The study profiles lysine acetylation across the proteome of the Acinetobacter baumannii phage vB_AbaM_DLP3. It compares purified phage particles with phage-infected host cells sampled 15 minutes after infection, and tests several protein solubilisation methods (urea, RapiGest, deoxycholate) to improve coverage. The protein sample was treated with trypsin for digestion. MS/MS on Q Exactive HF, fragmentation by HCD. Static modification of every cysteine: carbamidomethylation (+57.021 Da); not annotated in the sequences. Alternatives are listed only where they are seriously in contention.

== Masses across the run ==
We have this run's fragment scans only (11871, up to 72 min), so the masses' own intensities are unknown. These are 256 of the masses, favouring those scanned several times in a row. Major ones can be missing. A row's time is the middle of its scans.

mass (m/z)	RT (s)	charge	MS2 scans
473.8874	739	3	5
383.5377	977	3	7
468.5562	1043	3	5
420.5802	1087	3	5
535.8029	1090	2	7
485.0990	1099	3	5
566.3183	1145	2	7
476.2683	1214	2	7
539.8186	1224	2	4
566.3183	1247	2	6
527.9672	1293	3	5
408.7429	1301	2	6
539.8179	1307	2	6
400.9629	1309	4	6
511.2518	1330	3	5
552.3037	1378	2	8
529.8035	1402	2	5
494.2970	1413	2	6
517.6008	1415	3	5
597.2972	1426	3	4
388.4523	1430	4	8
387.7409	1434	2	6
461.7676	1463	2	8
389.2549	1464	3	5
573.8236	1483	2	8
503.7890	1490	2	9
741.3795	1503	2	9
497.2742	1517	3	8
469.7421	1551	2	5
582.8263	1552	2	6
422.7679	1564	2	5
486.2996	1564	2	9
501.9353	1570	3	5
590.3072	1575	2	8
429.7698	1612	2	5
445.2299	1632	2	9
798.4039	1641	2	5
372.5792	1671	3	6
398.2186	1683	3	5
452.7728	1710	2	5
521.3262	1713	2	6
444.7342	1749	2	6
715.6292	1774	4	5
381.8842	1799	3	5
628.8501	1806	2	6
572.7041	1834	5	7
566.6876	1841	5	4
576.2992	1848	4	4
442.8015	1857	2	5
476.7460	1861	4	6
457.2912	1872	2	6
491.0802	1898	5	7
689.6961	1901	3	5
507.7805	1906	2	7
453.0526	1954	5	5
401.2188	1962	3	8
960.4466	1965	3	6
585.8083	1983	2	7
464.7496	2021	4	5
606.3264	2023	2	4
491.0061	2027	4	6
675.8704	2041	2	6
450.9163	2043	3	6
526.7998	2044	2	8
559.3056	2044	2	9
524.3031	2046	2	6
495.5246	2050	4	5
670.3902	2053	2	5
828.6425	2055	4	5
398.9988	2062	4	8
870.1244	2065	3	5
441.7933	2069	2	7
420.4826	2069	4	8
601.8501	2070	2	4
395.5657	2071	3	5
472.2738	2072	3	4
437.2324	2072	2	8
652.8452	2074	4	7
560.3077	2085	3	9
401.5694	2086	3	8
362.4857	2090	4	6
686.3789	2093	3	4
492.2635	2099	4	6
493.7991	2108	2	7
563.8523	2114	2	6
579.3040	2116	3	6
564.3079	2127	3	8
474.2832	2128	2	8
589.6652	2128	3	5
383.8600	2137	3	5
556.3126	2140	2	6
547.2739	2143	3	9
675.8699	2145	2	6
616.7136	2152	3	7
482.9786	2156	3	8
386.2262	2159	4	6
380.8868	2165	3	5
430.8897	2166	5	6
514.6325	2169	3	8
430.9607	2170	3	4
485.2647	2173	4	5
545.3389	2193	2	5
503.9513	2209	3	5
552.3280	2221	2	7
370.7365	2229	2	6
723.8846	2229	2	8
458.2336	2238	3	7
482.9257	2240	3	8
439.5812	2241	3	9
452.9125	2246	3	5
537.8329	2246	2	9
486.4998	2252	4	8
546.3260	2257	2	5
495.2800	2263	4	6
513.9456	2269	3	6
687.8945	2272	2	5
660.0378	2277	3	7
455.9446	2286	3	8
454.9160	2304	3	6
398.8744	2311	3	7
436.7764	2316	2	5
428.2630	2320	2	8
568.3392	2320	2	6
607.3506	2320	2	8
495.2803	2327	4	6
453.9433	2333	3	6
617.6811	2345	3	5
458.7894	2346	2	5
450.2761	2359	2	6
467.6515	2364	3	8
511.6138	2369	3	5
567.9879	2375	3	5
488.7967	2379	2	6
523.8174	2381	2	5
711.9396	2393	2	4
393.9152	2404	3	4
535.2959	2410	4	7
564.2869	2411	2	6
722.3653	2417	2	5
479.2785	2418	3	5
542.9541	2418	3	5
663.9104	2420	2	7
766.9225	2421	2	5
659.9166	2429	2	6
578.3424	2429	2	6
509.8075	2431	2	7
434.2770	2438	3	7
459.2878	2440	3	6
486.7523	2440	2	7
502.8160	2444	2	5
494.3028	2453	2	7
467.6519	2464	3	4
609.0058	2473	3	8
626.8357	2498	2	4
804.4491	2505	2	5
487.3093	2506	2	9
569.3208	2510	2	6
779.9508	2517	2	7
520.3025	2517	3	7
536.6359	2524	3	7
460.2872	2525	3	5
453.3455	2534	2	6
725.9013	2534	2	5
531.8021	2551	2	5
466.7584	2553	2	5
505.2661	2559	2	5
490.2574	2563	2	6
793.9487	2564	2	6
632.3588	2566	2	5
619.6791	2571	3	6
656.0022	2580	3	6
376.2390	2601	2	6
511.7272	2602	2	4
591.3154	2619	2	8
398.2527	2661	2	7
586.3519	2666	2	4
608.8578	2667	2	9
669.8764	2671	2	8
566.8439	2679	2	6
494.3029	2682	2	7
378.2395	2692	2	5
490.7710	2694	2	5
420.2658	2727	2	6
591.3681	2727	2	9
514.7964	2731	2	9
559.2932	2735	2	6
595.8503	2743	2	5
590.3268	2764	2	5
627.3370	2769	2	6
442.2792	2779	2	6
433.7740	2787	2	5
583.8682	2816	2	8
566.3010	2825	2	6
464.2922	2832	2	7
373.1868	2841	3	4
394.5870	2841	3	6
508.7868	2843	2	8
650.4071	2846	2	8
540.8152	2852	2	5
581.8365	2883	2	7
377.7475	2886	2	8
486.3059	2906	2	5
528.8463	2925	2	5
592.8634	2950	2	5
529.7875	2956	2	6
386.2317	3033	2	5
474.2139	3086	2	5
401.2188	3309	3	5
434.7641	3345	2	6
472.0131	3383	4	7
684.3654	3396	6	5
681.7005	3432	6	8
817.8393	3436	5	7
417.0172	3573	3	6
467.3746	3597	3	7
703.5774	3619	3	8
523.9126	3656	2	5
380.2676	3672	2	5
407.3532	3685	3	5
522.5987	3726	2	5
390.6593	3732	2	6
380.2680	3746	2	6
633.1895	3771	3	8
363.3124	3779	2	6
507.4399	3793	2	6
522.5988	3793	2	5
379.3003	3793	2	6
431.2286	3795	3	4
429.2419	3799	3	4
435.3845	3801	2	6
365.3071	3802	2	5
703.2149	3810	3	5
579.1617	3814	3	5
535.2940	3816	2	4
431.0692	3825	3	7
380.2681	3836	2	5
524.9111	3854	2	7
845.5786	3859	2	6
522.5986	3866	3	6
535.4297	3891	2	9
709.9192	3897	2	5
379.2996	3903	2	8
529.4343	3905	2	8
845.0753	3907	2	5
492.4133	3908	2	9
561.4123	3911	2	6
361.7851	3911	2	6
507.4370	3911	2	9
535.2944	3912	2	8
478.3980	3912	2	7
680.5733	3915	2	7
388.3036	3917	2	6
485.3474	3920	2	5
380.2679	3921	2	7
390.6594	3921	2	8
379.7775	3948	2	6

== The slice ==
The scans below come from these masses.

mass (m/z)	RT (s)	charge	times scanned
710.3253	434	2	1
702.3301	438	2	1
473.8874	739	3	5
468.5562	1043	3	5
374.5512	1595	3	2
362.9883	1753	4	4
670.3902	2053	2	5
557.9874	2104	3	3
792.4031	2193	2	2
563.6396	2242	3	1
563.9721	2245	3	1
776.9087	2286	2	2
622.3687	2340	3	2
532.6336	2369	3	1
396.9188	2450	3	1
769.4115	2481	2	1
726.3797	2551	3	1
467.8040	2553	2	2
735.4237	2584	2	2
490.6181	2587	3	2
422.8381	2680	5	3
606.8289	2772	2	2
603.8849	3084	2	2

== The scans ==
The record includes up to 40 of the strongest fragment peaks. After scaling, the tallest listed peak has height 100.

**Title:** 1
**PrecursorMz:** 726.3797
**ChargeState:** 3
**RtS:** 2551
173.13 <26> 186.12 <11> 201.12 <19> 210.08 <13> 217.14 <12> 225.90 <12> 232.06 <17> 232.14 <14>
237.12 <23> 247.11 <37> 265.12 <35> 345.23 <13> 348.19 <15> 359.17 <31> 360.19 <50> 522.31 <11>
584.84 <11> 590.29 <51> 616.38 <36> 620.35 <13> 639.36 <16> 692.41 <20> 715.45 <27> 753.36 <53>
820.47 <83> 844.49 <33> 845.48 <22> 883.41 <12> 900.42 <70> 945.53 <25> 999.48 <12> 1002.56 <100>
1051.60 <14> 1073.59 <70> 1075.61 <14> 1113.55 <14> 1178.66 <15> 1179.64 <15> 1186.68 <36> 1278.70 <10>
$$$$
Match: TVALHGLQPFNVFYGANGSGK
ID confidence: near certain
Alternative assignments: -
Peak identities:
ion	m/z
a2	173.13
y2-H2O	186.12
b2	201.12
y4	348.19
internal PFN	359.17
b5	522.31
y7	590.29
b12^2	639.36
b7	692.41
y8	753.36
b8	820.47
y9-NH3	883.41
y9	900.42
y10	999.48
y11	1113.55
b11	1178.66
Apparently also in the isolation window: YTLAGTEVSALLGR/2 at m/z 725.90, with y2 232.14, b2 265.12, y3 345.23, y6 616.38, y7 715.45, y10 1002.56, y12 1186.68

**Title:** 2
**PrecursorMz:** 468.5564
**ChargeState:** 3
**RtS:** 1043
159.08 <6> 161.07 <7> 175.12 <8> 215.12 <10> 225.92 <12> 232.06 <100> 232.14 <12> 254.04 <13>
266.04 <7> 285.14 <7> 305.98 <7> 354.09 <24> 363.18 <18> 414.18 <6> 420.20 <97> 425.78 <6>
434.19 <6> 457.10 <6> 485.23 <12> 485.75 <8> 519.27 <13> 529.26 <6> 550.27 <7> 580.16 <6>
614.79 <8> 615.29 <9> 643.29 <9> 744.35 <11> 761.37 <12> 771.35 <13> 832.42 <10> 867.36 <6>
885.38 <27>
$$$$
Match: GTEFHAGANVGMGR
ID confidence: near certain
Alternative assignments: -
Peak identities:
ion	m/z
b2	159.08
y1	175.12
y2-NH3	215.12
y2	232.14
internal FH	285.14
y3	363.18
internal EFH	414.18
y4	420.20
b9-H2O^2	434.19
y10^2	485.23
y5	519.27
y11-NH3^2	550.27
y12-NH3^2	614.79
a6	615.29
b6	643.29
y8-NH3	744.35
y8	761.37
b8	771.35
y9	832.42
b9-H2O	867.36
b9	885.38

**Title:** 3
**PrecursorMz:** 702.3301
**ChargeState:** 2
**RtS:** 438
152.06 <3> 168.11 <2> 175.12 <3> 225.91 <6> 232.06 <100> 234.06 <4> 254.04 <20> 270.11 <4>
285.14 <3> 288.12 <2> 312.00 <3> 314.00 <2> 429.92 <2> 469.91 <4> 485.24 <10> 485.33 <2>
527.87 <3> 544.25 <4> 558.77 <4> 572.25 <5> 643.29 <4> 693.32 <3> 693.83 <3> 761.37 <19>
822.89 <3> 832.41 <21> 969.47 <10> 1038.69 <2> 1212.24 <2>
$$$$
The same neutral mass as scan 2, at another charge, but 10 min earlier. Recurring here: scan 2's b6, y1, y8, y9 and y10^2.
Match: GTEFHAGANVGMGR
ID confidence: very likely
Alternative assignments: -
Peak identities:
ion	m/z
y1	175.12
b3-H2O	270.11
b3	288.12
y10^2	485.24
a5	544.25
y11^2	558.77
b5	572.25
b6	643.29
p-H2O^2	693.32
y8	761.37
y9	832.41
y10	969.47

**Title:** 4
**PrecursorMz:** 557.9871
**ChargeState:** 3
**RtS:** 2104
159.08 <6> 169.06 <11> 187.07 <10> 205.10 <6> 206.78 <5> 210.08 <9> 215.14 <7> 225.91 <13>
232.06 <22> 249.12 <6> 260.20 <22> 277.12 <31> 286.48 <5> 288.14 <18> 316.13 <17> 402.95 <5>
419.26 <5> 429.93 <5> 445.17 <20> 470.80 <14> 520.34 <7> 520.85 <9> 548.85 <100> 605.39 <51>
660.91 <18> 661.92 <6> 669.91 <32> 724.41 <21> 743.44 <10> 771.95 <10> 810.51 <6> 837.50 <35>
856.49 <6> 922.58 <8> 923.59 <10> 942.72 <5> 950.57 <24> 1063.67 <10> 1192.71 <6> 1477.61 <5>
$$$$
Match: EGFELGVSRPQVIIK
ID confidence: near certain
Alternative assignments: -
Peak identities:
ion	m/z
a2	159.08
b2-H2O	169.06
b2	187.07
internal GF	205.10
internal FE-CO	249.12
y2	260.20
internal FE	277.12
b3-H2O	316.13
b4-H2O	445.17
y8^2	470.80
y9^2	520.34
y9^2 iso1	520.85
y10^2	548.85
y11^2	605.39
y12-H2O^2	660.91
y12^2	669.91
y13^2	743.44
y14^2	771.95
y8-H2O	922.58

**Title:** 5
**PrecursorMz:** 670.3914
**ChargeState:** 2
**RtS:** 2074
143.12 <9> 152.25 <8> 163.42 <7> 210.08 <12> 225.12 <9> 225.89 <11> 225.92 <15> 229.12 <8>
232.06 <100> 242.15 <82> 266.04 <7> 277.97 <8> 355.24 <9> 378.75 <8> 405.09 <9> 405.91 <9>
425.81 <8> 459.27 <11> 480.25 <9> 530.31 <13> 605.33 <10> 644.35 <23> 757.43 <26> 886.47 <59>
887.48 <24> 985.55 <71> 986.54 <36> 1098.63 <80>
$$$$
Match: IQIVEINAGGIGR
ID confidence: near certain
Alternative assignments: -
Peak identities:
ion	m/z
b2-NH3	225.12
internal VE	229.12
b2	242.15
b3	355.24
y5	459.27
y6	530.31
y12-NH3^2	605.33
y7	644.35
y8	757.43
y9	886.47
y10	985.55
y11	1098.63

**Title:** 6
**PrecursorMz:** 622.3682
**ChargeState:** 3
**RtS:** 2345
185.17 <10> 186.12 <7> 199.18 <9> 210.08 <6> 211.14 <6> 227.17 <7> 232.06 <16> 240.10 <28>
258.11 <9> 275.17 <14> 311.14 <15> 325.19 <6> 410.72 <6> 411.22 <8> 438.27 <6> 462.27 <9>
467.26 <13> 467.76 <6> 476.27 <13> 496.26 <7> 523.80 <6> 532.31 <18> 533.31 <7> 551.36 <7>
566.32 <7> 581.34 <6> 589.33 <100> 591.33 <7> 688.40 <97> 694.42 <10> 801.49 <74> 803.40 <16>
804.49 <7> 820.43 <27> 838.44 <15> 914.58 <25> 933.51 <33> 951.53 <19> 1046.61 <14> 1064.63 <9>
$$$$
Match: EQAGKPLNILIVGGSLGAK
ID confidence: very likely
Alternative assignments: -
Peak identities:
ion	m/z
internal GK	186.12
internal IL-CO	199.18
internal PL	211.14
internal IL	227.17
b2-H2O	240.10
b2	258.11
y3	275.17
b3-H2O	311.14
internal PLN	325.19
b8-H2O^2	410.72
b8-NH3^2	411.22
internal PLNI	438.27
b9-H2O^2	467.26
b9-NH3^2	467.76
b9^2	476.27
b5-H2O	496.26
b10-H2O^2	523.80
y6	532.31
internal PLNIL	551.36
y7	589.33
y8	688.40
y9	801.49
y17^2	804.49
b8-H2O	820.43
b8	838.44
y10	914.58
b9-H2O	933.51
b9	951.53
b10-H2O	1046.61
b10	1064.63

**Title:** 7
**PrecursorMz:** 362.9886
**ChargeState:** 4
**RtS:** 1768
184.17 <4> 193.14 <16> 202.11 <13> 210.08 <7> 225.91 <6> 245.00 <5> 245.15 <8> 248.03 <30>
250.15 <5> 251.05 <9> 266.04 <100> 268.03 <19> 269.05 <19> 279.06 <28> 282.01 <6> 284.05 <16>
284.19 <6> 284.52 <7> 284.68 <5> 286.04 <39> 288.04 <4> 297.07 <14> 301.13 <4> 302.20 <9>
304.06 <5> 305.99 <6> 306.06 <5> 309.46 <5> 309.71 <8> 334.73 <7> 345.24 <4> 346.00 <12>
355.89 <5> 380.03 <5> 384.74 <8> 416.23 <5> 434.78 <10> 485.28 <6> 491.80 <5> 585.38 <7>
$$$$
Match: no confident match

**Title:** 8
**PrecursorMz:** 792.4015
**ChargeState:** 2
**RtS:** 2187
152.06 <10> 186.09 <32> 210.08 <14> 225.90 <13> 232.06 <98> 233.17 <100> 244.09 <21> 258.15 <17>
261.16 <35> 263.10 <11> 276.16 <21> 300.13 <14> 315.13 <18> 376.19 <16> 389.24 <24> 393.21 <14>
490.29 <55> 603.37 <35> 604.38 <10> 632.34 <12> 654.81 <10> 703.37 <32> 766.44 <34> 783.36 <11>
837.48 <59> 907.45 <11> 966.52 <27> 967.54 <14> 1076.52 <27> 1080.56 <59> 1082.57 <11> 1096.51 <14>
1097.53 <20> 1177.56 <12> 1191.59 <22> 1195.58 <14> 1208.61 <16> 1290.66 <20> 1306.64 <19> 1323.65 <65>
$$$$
Match: LFDQNEAYLTLEK
ID confidence: near certain
Alternative assignments: -
Peak identities:
ion	m/z
a2	233.17
internal DQ	244.09
y2-H2O	258.15
b2	261.16
internal FD	263.10
y2	276.16
internal NEA	315.13
b3	376.19
y3	389.24
y4	490.29
y5	603.37
y6	766.44
y7	837.48
y8	966.52
b9-H2O	1076.52
y9	1080.56
b10-H2O	1177.56
y10-NH3	1191.59
b10	1195.58
y10	1208.61
y11-NH3	1306.64
y11	1323.65

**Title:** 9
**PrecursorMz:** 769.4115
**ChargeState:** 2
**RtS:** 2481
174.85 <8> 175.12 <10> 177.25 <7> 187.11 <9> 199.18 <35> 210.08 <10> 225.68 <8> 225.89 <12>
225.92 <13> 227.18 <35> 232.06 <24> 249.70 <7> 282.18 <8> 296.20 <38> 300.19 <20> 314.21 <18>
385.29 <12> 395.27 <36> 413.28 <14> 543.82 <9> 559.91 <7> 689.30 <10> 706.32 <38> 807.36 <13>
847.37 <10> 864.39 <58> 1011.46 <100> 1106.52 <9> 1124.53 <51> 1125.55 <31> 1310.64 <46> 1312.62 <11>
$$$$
Match: LISVIFGTPSMSER picked at isotope +1
ID confidence: near certain
Alternative assignments: -
Peak identities:
ion	m/z
y1	175.12
internal SV	187.11
a2	199.18
b2	227.18
internal ISV-H2O	282.18
b3-H2O	296.20
internal ISV	300.19
b3	314.21
b4-H2O	395.27
b4	413.28
y6-NH3	689.30
y6	706.32
y7	807.36
y8-NH3	847.37
y8	864.39
y9	1011.46
y10-H2O	1106.52
y10	1124.53
y12	1310.64

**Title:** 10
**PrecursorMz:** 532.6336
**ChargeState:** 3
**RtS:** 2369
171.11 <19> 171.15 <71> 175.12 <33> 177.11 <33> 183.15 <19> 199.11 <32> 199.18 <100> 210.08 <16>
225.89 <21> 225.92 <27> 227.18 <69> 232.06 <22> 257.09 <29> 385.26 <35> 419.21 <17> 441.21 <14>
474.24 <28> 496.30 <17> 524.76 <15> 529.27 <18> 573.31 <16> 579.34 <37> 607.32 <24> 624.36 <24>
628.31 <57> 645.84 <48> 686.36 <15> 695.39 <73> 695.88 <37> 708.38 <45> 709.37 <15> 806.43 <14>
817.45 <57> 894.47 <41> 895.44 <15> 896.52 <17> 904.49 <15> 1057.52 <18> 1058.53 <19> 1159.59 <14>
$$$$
Match: ILLPTYWEGHPLR picked at isotope +1
ID confidence: near certain
Alternative assignments: -
Peak identities:
ion	m/z
y1	175.12
a2	199.18
b2	227.18
y3	385.26
y10^3	419.21
y8^2	529.27
y5	579.34
y10^2	628.31
y6	708.38
y7	894.47
y8	1057.52

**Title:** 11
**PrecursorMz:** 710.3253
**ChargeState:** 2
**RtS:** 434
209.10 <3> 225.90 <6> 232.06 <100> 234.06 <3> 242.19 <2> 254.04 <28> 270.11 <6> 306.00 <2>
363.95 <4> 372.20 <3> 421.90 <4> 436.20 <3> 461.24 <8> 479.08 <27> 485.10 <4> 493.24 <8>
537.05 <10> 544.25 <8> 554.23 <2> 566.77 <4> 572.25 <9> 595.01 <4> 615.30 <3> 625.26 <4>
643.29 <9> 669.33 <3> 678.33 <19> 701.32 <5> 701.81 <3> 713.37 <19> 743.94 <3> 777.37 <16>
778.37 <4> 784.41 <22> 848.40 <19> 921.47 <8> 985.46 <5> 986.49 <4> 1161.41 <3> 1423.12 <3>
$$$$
Compared with scan 2, the neutral mass is about 15.99 Da heavier. Recurring here: scan 2's b6. Moved by the same mass, divided by the ion's charge: scan 2's y4 to 436.20, y9 to 848.40, y10^2 to 493.24.
Match: GTEFHAGANVGM(+15.99)GR
ID confidence: very likely
Alternative assignments: -
Peak identities:
ion	m/z
b3-H2O	270.11
y4-CH4SO	372.20
y4	436.20
y10-CH4SO^2	461.24
y10^2	493.24
a5	544.25
b5-H2O	554.23
y11^2	566.77
b5	572.25
b6	643.29
p-CH4SO^2	678.33
p-H2O^2	701.32
p-NH3^2	701.81
y8-CH4SO	713.37
y8	777.37
y9-CH4SO	784.41
y9	848.40
y10-CH4SO	921.47
y10	985.46

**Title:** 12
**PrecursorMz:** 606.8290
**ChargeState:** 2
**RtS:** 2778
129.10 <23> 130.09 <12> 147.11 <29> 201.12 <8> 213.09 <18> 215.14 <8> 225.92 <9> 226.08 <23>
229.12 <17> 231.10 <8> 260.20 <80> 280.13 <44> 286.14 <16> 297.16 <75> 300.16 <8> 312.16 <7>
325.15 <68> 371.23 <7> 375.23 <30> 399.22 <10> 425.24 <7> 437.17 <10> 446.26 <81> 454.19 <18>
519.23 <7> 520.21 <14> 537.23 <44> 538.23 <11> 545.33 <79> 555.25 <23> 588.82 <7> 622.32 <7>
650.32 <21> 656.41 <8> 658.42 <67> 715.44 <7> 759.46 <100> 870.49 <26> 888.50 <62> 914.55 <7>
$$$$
Match: (-17.03)-QNVETLVADLK
ID confidence: near certain
Alternative assignments: -
Peak identities:
ion	m/z
y1-H2O	129.10
y1-NH3	130.09
y1	147.11
internal VE-CO	201.12
internal ET-H2O	213.09
internal TL	215.14
b2	226.08
internal VE	229.12
internal ET	231.10
y2	260.20
internal VAD	286.14
a3	297.16
internal ADL	300.16
b3	325.15
y7-H2O^2	371.23
y3	375.23
internal LVAD	399.22
b4-NH3	437.17
y4	446.26
b4	454.19
b5-H2O	537.23
y5	545.33
b5	555.25
b6-H2O	650.32
y6	658.42
y7	759.46
y8-H2O	870.49
y8	888.50

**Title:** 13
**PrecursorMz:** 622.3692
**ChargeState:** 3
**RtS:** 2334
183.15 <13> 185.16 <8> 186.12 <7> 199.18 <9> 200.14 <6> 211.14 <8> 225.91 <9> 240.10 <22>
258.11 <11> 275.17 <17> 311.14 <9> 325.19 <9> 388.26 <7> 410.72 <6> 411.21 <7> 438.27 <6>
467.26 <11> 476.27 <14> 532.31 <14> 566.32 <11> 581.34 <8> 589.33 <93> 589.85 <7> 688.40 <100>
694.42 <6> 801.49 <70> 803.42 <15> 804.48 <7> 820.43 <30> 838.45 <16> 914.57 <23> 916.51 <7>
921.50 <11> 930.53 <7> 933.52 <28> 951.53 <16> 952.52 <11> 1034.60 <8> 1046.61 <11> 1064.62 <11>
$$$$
Same precursor as scan 6 and at about the same time. Shared peaks include scan 6's b9^2, b10, y3, y6, y7, y8, y9 and y10.
Match: EQAGKPLNILIVGGSLGAK
ID confidence: near certain
Alternative assignments: -
Peak identities:
ion	m/z
internal PL-CO	183.15
internal GK	186.12
y2-H2O	200.14
internal PL	211.14
b2-H2O	240.10
b2	258.11
y3	275.17
b3-H2O	311.14
internal PLN	325.19
y4	388.26
b8-H2O^2	410.72
b8-NH3^2	411.21
internal PLNI	438.27
b9-H2O^2	467.26
b9^2	476.27
y6	532.31
y7	589.33
y8	688.40
y9	801.49
b8-H2O	820.43
b8	838.45
y10	914.57
b9-H2O	933.52
b9	951.53
b10-H2O	1046.61
b10	1064.62

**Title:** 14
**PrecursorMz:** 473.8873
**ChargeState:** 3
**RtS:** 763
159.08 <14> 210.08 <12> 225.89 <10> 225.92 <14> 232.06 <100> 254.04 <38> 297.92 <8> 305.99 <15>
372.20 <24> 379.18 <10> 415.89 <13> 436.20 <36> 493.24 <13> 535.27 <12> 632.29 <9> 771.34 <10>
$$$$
Compared with scan 2, the neutral mass is about 15.99 Da heavier. Recurring here: that scan's b2 and b8. Moved by the same mass, divided by the ion's charge: scan 2's y3 to 379.18, y4 to 436.20, y5 to 535.27, y10^2 to 493.24.
Match: GTEFHAGANVGM(+15.99)GR
ID confidence: very likely
Alternative assignments: -
Peak identities:
ion	m/z
b2	159.08
y4-CH4SO	372.20
y3	379.18
y4	436.20
y10^2	493.24
y5	535.27
y6-NH3	632.29
b8	771.34

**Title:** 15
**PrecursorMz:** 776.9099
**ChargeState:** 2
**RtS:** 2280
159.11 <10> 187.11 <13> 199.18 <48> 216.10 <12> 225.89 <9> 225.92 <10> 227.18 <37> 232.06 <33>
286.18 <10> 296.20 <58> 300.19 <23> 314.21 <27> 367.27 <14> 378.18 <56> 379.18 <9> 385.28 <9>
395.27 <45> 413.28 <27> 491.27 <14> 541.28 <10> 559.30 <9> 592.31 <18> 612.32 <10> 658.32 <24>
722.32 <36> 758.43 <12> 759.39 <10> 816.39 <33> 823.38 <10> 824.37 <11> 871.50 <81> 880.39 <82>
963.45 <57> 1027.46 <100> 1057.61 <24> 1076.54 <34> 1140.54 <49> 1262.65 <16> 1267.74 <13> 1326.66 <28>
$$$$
Match: LISVIFGTPSM(+15.99)SER
ID confidence: very likely
Alternative assignments: -
Peak identities:
ion	m/z
internal SV-CO	159.11
internal SV	187.11
a2	199.18
b2	227.18
b3-H2O	296.20
internal ISV	300.19
b3	314.21
a4	385.28
b4-H2O	395.27
b4	413.28
y6-CH4SO	658.32
y6	722.32
y8-CH4SO	816.39
y8	880.39
y9-CH4SO	963.45
y9	1027.46
y10-CH4SO	1076.54
y10	1140.54
y12-CH4SO	1262.65

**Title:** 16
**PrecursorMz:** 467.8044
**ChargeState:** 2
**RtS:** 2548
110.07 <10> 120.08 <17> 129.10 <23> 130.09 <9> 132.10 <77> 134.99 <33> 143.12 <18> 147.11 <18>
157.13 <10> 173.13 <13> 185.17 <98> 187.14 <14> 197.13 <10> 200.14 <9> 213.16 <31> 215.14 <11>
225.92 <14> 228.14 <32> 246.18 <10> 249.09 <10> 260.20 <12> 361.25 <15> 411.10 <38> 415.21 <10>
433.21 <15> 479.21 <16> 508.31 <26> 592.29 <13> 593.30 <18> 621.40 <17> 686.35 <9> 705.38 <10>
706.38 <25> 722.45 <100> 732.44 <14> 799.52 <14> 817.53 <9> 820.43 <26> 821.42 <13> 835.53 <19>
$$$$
Match: VLTLFTLK
ID confidence: near certain
Alternative assignments: -
Peak identities:
ion	m/z
imm. F	120.08
y1-H2O	129.10
y1-NH3	130.09
y1	147.11
a2	185.17
internal LT-CO	187.14
internal LT-H2O	197.13
b2	213.16
internal LT	215.14
y2	260.20
y3	361.25
y4	508.31
y5	621.40
y6	722.45
y7-H2O	817.53
y7	835.53

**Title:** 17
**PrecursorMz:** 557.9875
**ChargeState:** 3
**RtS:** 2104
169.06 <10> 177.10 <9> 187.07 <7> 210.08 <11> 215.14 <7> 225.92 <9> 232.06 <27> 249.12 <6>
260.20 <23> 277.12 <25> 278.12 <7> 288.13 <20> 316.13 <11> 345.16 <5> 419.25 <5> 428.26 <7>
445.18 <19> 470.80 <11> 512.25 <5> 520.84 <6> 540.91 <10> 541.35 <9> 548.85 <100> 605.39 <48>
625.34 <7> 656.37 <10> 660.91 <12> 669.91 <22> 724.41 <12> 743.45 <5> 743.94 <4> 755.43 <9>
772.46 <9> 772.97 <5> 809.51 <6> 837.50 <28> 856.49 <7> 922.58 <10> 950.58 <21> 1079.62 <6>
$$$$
Same precursor as scan 4 and at about the same time. Recurring here: that scan's b2, y2, y8^2, y10^2, y11^2, y12^2 and y13^2.
Match: EGFELGVSRPQVIIK
ID confidence: very likely
Alternative assignments: -
Peak identities:
ion	m/z
b2-H2O	169.06
b2	187.07
internal FE-CO	249.12
y2	260.20
internal FE	277.12
b3-H2O	316.13
b4-H2O	445.18
y8^2	470.80
y10^2	548.85
y11^2	605.39
y12-H2O^2	660.91
y12^2	669.91
y13^2	743.45
y8-H2O	922.58

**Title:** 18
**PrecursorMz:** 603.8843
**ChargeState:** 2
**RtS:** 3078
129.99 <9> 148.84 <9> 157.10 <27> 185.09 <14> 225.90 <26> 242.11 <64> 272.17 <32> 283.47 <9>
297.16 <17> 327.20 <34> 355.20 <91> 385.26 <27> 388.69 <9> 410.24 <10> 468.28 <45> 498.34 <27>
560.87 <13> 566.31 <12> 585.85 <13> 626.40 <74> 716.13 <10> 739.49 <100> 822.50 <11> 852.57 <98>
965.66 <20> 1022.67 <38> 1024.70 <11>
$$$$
Match: LLKDVPGVLPR
ID confidence: long shot
Alternative assignments: -
Peak identities:
ion	m/z
y2	272.17
y3	385.26
b8	822.50

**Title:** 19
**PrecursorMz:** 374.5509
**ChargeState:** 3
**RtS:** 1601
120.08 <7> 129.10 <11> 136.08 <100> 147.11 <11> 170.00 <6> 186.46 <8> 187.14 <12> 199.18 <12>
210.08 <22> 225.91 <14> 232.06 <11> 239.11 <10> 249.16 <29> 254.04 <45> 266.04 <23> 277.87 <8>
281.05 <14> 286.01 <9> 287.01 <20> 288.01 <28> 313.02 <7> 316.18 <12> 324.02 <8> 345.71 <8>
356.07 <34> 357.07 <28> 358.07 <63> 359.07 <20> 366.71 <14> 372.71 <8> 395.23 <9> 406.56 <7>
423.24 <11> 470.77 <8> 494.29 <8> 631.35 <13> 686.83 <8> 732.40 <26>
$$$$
Match: YIITHVTFK
ID confidence: near certain
Alternative assignments: -
Peak identities:
ion	m/z
imm. F	120.08
y1-H2O	129.10
imm. Y	136.08
y1	147.11
a2	249.16
y5^2	316.18
y6^2	366.71
y3	395.23
y7^2	423.24
y4	494.29
y5	631.35
y6	732.40

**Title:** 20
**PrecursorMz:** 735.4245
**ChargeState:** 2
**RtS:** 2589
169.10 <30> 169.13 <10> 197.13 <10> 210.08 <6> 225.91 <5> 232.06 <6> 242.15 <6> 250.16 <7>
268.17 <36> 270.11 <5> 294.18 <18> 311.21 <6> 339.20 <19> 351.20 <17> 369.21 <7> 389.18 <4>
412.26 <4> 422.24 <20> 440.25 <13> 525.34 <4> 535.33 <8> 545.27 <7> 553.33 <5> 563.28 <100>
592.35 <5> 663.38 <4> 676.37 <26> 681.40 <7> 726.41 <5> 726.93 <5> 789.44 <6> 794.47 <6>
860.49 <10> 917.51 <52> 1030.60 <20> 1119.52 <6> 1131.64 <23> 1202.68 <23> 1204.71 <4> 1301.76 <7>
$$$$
Match: APVATIGAILPGDFK
ID confidence: near certain
Alternative assignments: -
Peak identities:
ion	m/z
b2	169.10
internal PV-CO	169.13
internal PV	197.13
internal IGA	242.15
b3-H2O	250.16
b3	268.17
internal PGD	270.11
y2	294.18
a4	311.21
b4	339.20
internal PVAT	369.21
a5	412.26
b5-H2O	422.24
b5	440.25
b6-H2O	535.33
y5-H2O	545.27
b6	553.33
y5	563.28
b7-H2O	592.35
b8-H2O	663.38
y6	676.37
b8	681.40
p-H2O^2	726.41
y7	789.44
b9	794.47
y8	860.49
y9	917.51
y10	1030.60
y11	1131.64
y12	1202.68
y13	1301.76

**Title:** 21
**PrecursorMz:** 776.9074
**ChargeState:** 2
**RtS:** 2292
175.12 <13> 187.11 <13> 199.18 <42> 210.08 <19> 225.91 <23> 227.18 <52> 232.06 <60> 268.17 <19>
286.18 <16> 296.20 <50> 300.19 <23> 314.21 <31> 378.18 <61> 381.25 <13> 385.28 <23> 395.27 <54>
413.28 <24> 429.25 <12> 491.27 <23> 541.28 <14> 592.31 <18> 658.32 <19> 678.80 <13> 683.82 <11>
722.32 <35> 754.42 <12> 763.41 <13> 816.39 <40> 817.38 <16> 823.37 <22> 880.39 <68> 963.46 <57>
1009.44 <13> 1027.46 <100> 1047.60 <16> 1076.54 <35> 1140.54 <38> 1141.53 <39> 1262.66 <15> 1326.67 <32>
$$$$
The same precursor as scan 15 and at about the same time. Recurring here: scan 15's b2, b3, b4, y6, y8, y9 and y10.
Match: LISVIFGTPSM(+15.99)SER
ID confidence: near certain
Alternative assignments: -
Peak identities:
ion	m/z
y1	175.12
internal SV	187.11
a2	199.18
b2	227.18
b3-H2O	296.20
internal ISV	300.19
b3	314.21
a4	385.28
b4-H2O	395.27
b4	413.28
y6-CH4SO	658.32
y6	722.32
y8-CH4SO	816.39
y7	823.37
y8	880.39
y9-CH4SO	963.46
y9-H2O	1009.44
y9	1027.46
y10-CH4SO	1076.54
y10	1140.54
y10 iso1	1141.53

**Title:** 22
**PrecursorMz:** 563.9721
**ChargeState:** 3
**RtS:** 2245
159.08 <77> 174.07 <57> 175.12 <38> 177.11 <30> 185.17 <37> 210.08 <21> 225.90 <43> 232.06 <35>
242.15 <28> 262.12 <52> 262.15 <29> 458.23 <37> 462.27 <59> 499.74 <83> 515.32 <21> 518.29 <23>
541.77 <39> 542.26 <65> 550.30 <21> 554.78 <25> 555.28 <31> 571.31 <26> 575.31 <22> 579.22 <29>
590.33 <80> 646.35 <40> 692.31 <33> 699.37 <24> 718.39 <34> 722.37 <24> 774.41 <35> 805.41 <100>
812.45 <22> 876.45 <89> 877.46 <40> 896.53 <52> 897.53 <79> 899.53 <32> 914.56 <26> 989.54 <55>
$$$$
Match: SAADLIQLASQQTVSR picked at isotope +2
ID confidence: near certain
Alternative assignments: -
Peak identities:
ion	m/z
b2	159.08
y1	175.12
internal IQ	242.15
y2	262.15
b5	458.23
y4	462.27
y10-H2O^2	550.30
b6	571.31
y5	590.33
b7	699.37
y6	718.39
y7	805.41
b8	812.45
y8	876.45
y9	989.54

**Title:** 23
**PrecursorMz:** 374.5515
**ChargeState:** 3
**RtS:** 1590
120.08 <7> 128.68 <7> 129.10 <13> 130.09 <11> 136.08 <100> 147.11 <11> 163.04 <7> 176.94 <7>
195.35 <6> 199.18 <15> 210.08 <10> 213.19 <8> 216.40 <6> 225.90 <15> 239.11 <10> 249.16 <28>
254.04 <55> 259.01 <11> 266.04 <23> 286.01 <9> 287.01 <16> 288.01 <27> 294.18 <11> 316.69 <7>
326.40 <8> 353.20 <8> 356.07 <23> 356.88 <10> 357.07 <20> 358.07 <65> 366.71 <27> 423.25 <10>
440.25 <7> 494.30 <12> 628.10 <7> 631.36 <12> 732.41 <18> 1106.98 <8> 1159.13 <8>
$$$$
The same precursor as scan 19 and at about the same time. The peaks in common include that scan's y1, y4, y5, y6, y6^2 and y7^2.
Match: YIITHVTFK
ID confidence: near certain
Alternative assignments: -
Peak identities:
ion	m/z
imm. F	120.08
y1-H2O	129.10
y1-NH3	130.09
imm. Y	136.08
y1	147.11
a2	249.16
y2	294.18
y6^2	366.71
y7^2	423.25
y4	494.30
y5	631.36
y6	732.41

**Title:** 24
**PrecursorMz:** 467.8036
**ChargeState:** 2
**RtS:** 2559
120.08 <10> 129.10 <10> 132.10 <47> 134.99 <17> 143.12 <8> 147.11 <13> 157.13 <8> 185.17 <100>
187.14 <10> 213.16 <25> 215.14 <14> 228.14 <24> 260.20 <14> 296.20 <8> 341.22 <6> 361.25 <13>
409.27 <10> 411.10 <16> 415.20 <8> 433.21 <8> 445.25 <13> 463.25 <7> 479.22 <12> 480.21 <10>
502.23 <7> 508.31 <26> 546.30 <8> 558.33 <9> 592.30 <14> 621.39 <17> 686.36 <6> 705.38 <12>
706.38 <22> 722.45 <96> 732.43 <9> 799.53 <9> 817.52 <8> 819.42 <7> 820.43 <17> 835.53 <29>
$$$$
The same precursor as scan 16 and at about the same time. Shared peaks include scan 16's b2, y1, y2, y3, y4, y5, y6 and y7.
Match: VLTLFTLK
ID confidence: near certain
Alternative assignments: -
Peak identities:
ion	m/z
imm. F	120.08
y1-H2O	129.10
y1	147.11
a2	185.17
internal LT-CO	187.14
b2	213.16
internal LT	215.14
y2	260.20
b3-H2O	296.20
y3	361.25
internal TLFT	463.25
y4	508.31
y5	621.39
y6	722.45
y7-H2O	817.52
y7	835.53

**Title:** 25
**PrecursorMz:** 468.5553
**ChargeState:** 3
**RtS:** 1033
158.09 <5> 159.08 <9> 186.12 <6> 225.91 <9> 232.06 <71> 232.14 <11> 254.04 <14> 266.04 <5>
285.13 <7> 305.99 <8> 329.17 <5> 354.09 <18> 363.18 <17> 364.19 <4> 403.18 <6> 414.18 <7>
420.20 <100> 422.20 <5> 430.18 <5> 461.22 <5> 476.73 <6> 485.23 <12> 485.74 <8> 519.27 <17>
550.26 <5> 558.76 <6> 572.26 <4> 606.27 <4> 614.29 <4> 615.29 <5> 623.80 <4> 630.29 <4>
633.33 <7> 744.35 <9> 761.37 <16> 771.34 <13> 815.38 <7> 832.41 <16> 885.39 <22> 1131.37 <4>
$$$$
Same neutral mass as scan 3, at another charge, but 10 min later. Shared peaks include that scan's y8, y9, y10^2 and y11^2.
Match: GTEFHAGANVGMGR
ID confidence: near certain
Alternative assignments: -
Peak identities:
ion	m/z
y1-NH3	158.09
b2	159.08
y2	232.14
internal FH	285.13
y3	363.18
y4-NH3	403.18
internal EFH	414.18
y4	420.20
y10-NH3^2	476.73
y10^2	485.23
y5	519.27
y11-NH3^2	550.26
y11^2	558.76
b13-H2O^2	606.27
y12-H2O^2	614.29
y8-NH3	744.35
y8	761.37
b8	771.34
y9-NH3	815.38
y9	832.41
b9	885.39

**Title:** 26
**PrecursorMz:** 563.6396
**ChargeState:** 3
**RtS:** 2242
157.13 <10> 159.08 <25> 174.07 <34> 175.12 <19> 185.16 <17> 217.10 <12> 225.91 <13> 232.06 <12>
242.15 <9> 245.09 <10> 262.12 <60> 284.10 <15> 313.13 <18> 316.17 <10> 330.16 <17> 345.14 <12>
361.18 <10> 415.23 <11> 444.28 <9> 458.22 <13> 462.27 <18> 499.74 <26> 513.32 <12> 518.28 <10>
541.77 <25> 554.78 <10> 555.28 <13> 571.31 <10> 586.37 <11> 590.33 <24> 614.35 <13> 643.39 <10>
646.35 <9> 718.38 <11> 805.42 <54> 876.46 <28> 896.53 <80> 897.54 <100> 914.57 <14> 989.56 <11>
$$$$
Match: SAADLIQLASQQTVSR picked at isotope +1
ID confidence: near certain
Alternative assignments: -
Peak identities:
ion	m/z
b2	159.08
y1	175.12
b4	345.14
b5	458.22
y4	462.27
b6	571.31
y5	590.33
y6	718.38
y7	805.42
y8	876.46

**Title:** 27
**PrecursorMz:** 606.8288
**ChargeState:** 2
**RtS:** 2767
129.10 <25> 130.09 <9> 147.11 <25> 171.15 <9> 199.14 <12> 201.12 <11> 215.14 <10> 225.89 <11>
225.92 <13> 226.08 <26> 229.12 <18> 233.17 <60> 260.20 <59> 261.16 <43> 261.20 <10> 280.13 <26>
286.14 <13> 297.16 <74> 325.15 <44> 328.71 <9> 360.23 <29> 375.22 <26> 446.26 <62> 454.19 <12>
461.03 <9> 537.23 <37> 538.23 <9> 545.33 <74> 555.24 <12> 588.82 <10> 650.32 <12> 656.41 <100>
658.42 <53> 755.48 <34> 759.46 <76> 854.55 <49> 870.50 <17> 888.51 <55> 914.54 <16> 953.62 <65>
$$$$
Same precursor as scan 12 and at about the same time. The peaks in common include scan 12's y1, y2, y3, y4, y5, y6, y7 and y8.
Match: (-17.03)-QNVETLVADLK
ID confidence: near certain
Alternative assignments: -
Peak identities:
ion	m/z
y1-H2O	129.10
y1-NH3	130.09
y1	147.11
internal VE-CO	201.12
internal TL	215.14
b2	226.08
internal VE	229.12
y2	260.20
internal VAD	286.14
a3	297.16
b3	325.15
y3	375.22
y4	446.26
b4	454.19
b5-H2O	537.23
y5	545.33
b5	555.24
b6-H2O	650.32
y6	658.42
y7	759.46
y8-H2O	870.50
y8	888.51

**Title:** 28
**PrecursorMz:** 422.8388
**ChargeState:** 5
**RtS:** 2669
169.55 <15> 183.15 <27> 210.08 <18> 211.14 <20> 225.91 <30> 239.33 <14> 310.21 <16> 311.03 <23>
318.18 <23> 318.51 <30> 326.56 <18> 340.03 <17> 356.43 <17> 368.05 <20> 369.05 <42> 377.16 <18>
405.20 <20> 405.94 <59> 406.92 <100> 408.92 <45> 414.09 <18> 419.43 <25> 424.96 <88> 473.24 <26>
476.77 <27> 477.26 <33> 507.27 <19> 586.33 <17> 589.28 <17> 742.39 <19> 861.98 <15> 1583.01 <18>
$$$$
Match: unknown

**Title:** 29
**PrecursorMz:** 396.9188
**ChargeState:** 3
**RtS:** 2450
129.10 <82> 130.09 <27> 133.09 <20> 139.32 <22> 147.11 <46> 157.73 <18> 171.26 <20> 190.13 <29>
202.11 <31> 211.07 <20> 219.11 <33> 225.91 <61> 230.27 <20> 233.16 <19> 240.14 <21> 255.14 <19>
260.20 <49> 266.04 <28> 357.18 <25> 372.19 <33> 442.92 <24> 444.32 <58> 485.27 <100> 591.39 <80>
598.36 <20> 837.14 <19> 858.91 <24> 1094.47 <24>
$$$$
Match: KQDIIFAILK
ID confidence: very likely
Alternative assignments: KQDIIFALLK (long shot)
Peak identities (first sequence):
ion	m/z
y1-H2O	129.10
y1-NH3	130.09
y1	147.11
internal FA	219.11
b2-NH3	240.14
y2	260.20
internal QDI	357.18
b3	372.19
y4	444.32
b4	485.27
y5	591.39
b5	598.36

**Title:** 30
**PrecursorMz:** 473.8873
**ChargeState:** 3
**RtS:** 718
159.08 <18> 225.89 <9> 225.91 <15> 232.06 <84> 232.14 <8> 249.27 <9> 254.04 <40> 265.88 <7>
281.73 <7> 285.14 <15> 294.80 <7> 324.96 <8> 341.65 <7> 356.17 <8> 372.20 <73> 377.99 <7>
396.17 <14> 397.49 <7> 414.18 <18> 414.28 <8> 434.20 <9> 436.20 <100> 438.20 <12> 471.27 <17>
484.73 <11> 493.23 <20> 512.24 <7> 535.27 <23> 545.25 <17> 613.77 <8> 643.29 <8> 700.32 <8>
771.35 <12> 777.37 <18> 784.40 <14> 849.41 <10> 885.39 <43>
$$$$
Same precursor as scan 14. Recurring here: that scan's b2, b8, y4, y5 and y10^2.
Match: GTEFHAGANVGM(+15.99)GR
ID confidence: near certain
Alternative assignments: -
Peak identities:
ion	m/z
b2	159.08
y2	232.14
internal FH	285.14
b7-H2O^2	341.65
internal FHA	356.17
y4-CH4SO	372.20
internal EFH-H2O	396.17
internal EFH	414.18
b9-H2O^2	434.20
y4	436.20
y5-CH4SO	471.27
y10-NH3^2	484.73
y10^2	493.23
b11-H2O^2	512.24
y5	535.27
b6	643.29
b8	771.35
y8	777.37
b9	885.39

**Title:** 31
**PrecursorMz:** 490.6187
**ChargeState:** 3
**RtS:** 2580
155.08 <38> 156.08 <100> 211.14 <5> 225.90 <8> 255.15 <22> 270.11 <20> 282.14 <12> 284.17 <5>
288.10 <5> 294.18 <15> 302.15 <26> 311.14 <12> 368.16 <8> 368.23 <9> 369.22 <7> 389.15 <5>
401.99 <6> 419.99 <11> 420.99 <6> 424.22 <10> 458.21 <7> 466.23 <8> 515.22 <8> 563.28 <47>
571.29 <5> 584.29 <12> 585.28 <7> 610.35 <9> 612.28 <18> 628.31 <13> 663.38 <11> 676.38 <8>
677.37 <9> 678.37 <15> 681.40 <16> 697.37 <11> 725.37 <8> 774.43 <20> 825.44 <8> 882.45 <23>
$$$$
Same neutral mass as scan 20, at another charge and at about the same time. Recurring here: scan 20's b8, y2 and y5.
Match: APVATIGAILPGDFK
ID confidence: very likely
Alternative assignments: -
Peak identities:
ion	m/z
y5^2	282.14
y2	294.18
y4	466.23
y5	563.28
b7	610.35
b8-H2O	663.38
b8	681.40

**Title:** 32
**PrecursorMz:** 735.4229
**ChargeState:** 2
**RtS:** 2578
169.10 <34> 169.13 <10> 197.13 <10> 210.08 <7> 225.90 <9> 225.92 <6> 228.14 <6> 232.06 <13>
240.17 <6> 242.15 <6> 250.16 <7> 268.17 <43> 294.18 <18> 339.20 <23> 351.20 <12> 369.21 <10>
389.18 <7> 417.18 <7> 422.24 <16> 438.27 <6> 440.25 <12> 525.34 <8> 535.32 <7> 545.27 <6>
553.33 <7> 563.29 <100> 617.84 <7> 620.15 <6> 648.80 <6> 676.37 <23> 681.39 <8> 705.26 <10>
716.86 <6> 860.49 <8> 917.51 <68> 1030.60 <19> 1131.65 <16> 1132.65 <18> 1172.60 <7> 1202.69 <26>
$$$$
Same neutral mass as scan 31, in a different charge state and at about the same time. The peaks in common include scan 31's b8, y2 and y5.
Match: APVATIGAILPGDFK
ID confidence: near certain
Alternative assignments: -
Peak identities:
ion	m/z
b2	169.10
internal PV-CO	169.13
internal PV	197.13
a3	240.17
internal IGA	242.15
b3-H2O	250.16
b3	268.17
y2	294.18
b4	339.20
internal PGDF	417.18
b5-H2O	422.24
b5	440.25
a6	525.34
b6-H2O	535.32
y5-H2O	545.27
b6	553.33
y5	563.29
y6	676.37
b8	681.39
y8	860.49
y9	917.51
y10	1030.60
y11	1131.65
y11 iso1	1132.65
y12	1202.69

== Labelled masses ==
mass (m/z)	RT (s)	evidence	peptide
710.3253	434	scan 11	GTEFHAGANVGM(+15.99)GR
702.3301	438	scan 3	GTEFHAGANVGMGR
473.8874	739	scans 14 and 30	GTEFHAGANVGM(+15.99)GR
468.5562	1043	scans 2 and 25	GTEFHAGANVGMGR
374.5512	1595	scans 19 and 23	YIITHVTFK
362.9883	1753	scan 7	unassigned
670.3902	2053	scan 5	IQIVEINAGGIGR
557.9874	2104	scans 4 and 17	EGFELGVSRPQVIIK
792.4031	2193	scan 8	LFDQNEAYLTLEK
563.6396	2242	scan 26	SAADLIQLASQQTVSR picked at isotope +1
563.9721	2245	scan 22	SAADLIQLASQQTVSR picked at isotope +2
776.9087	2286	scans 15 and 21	LISVIFGTPSM(+15.99)SER
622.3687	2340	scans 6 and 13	EQAGKPLNILIVGGSLGAK
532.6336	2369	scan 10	ILLPTYWEGHPLR picked at isotope +1
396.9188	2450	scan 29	KQDIIFAILK
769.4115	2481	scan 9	LISVIFGTPSMSER picked at isotope +1
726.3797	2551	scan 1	TVALHGLQPFNVFYGANGSGK
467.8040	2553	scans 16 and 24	VLTLFTLK
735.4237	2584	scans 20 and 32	APVATIGAILPGDFK
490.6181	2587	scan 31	APVATIGAILPGDFK
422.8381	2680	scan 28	unassigned
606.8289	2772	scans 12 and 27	(-17.03)-QNVETLVADLK
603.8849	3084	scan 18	LLKDVPGVLPR (only a guess)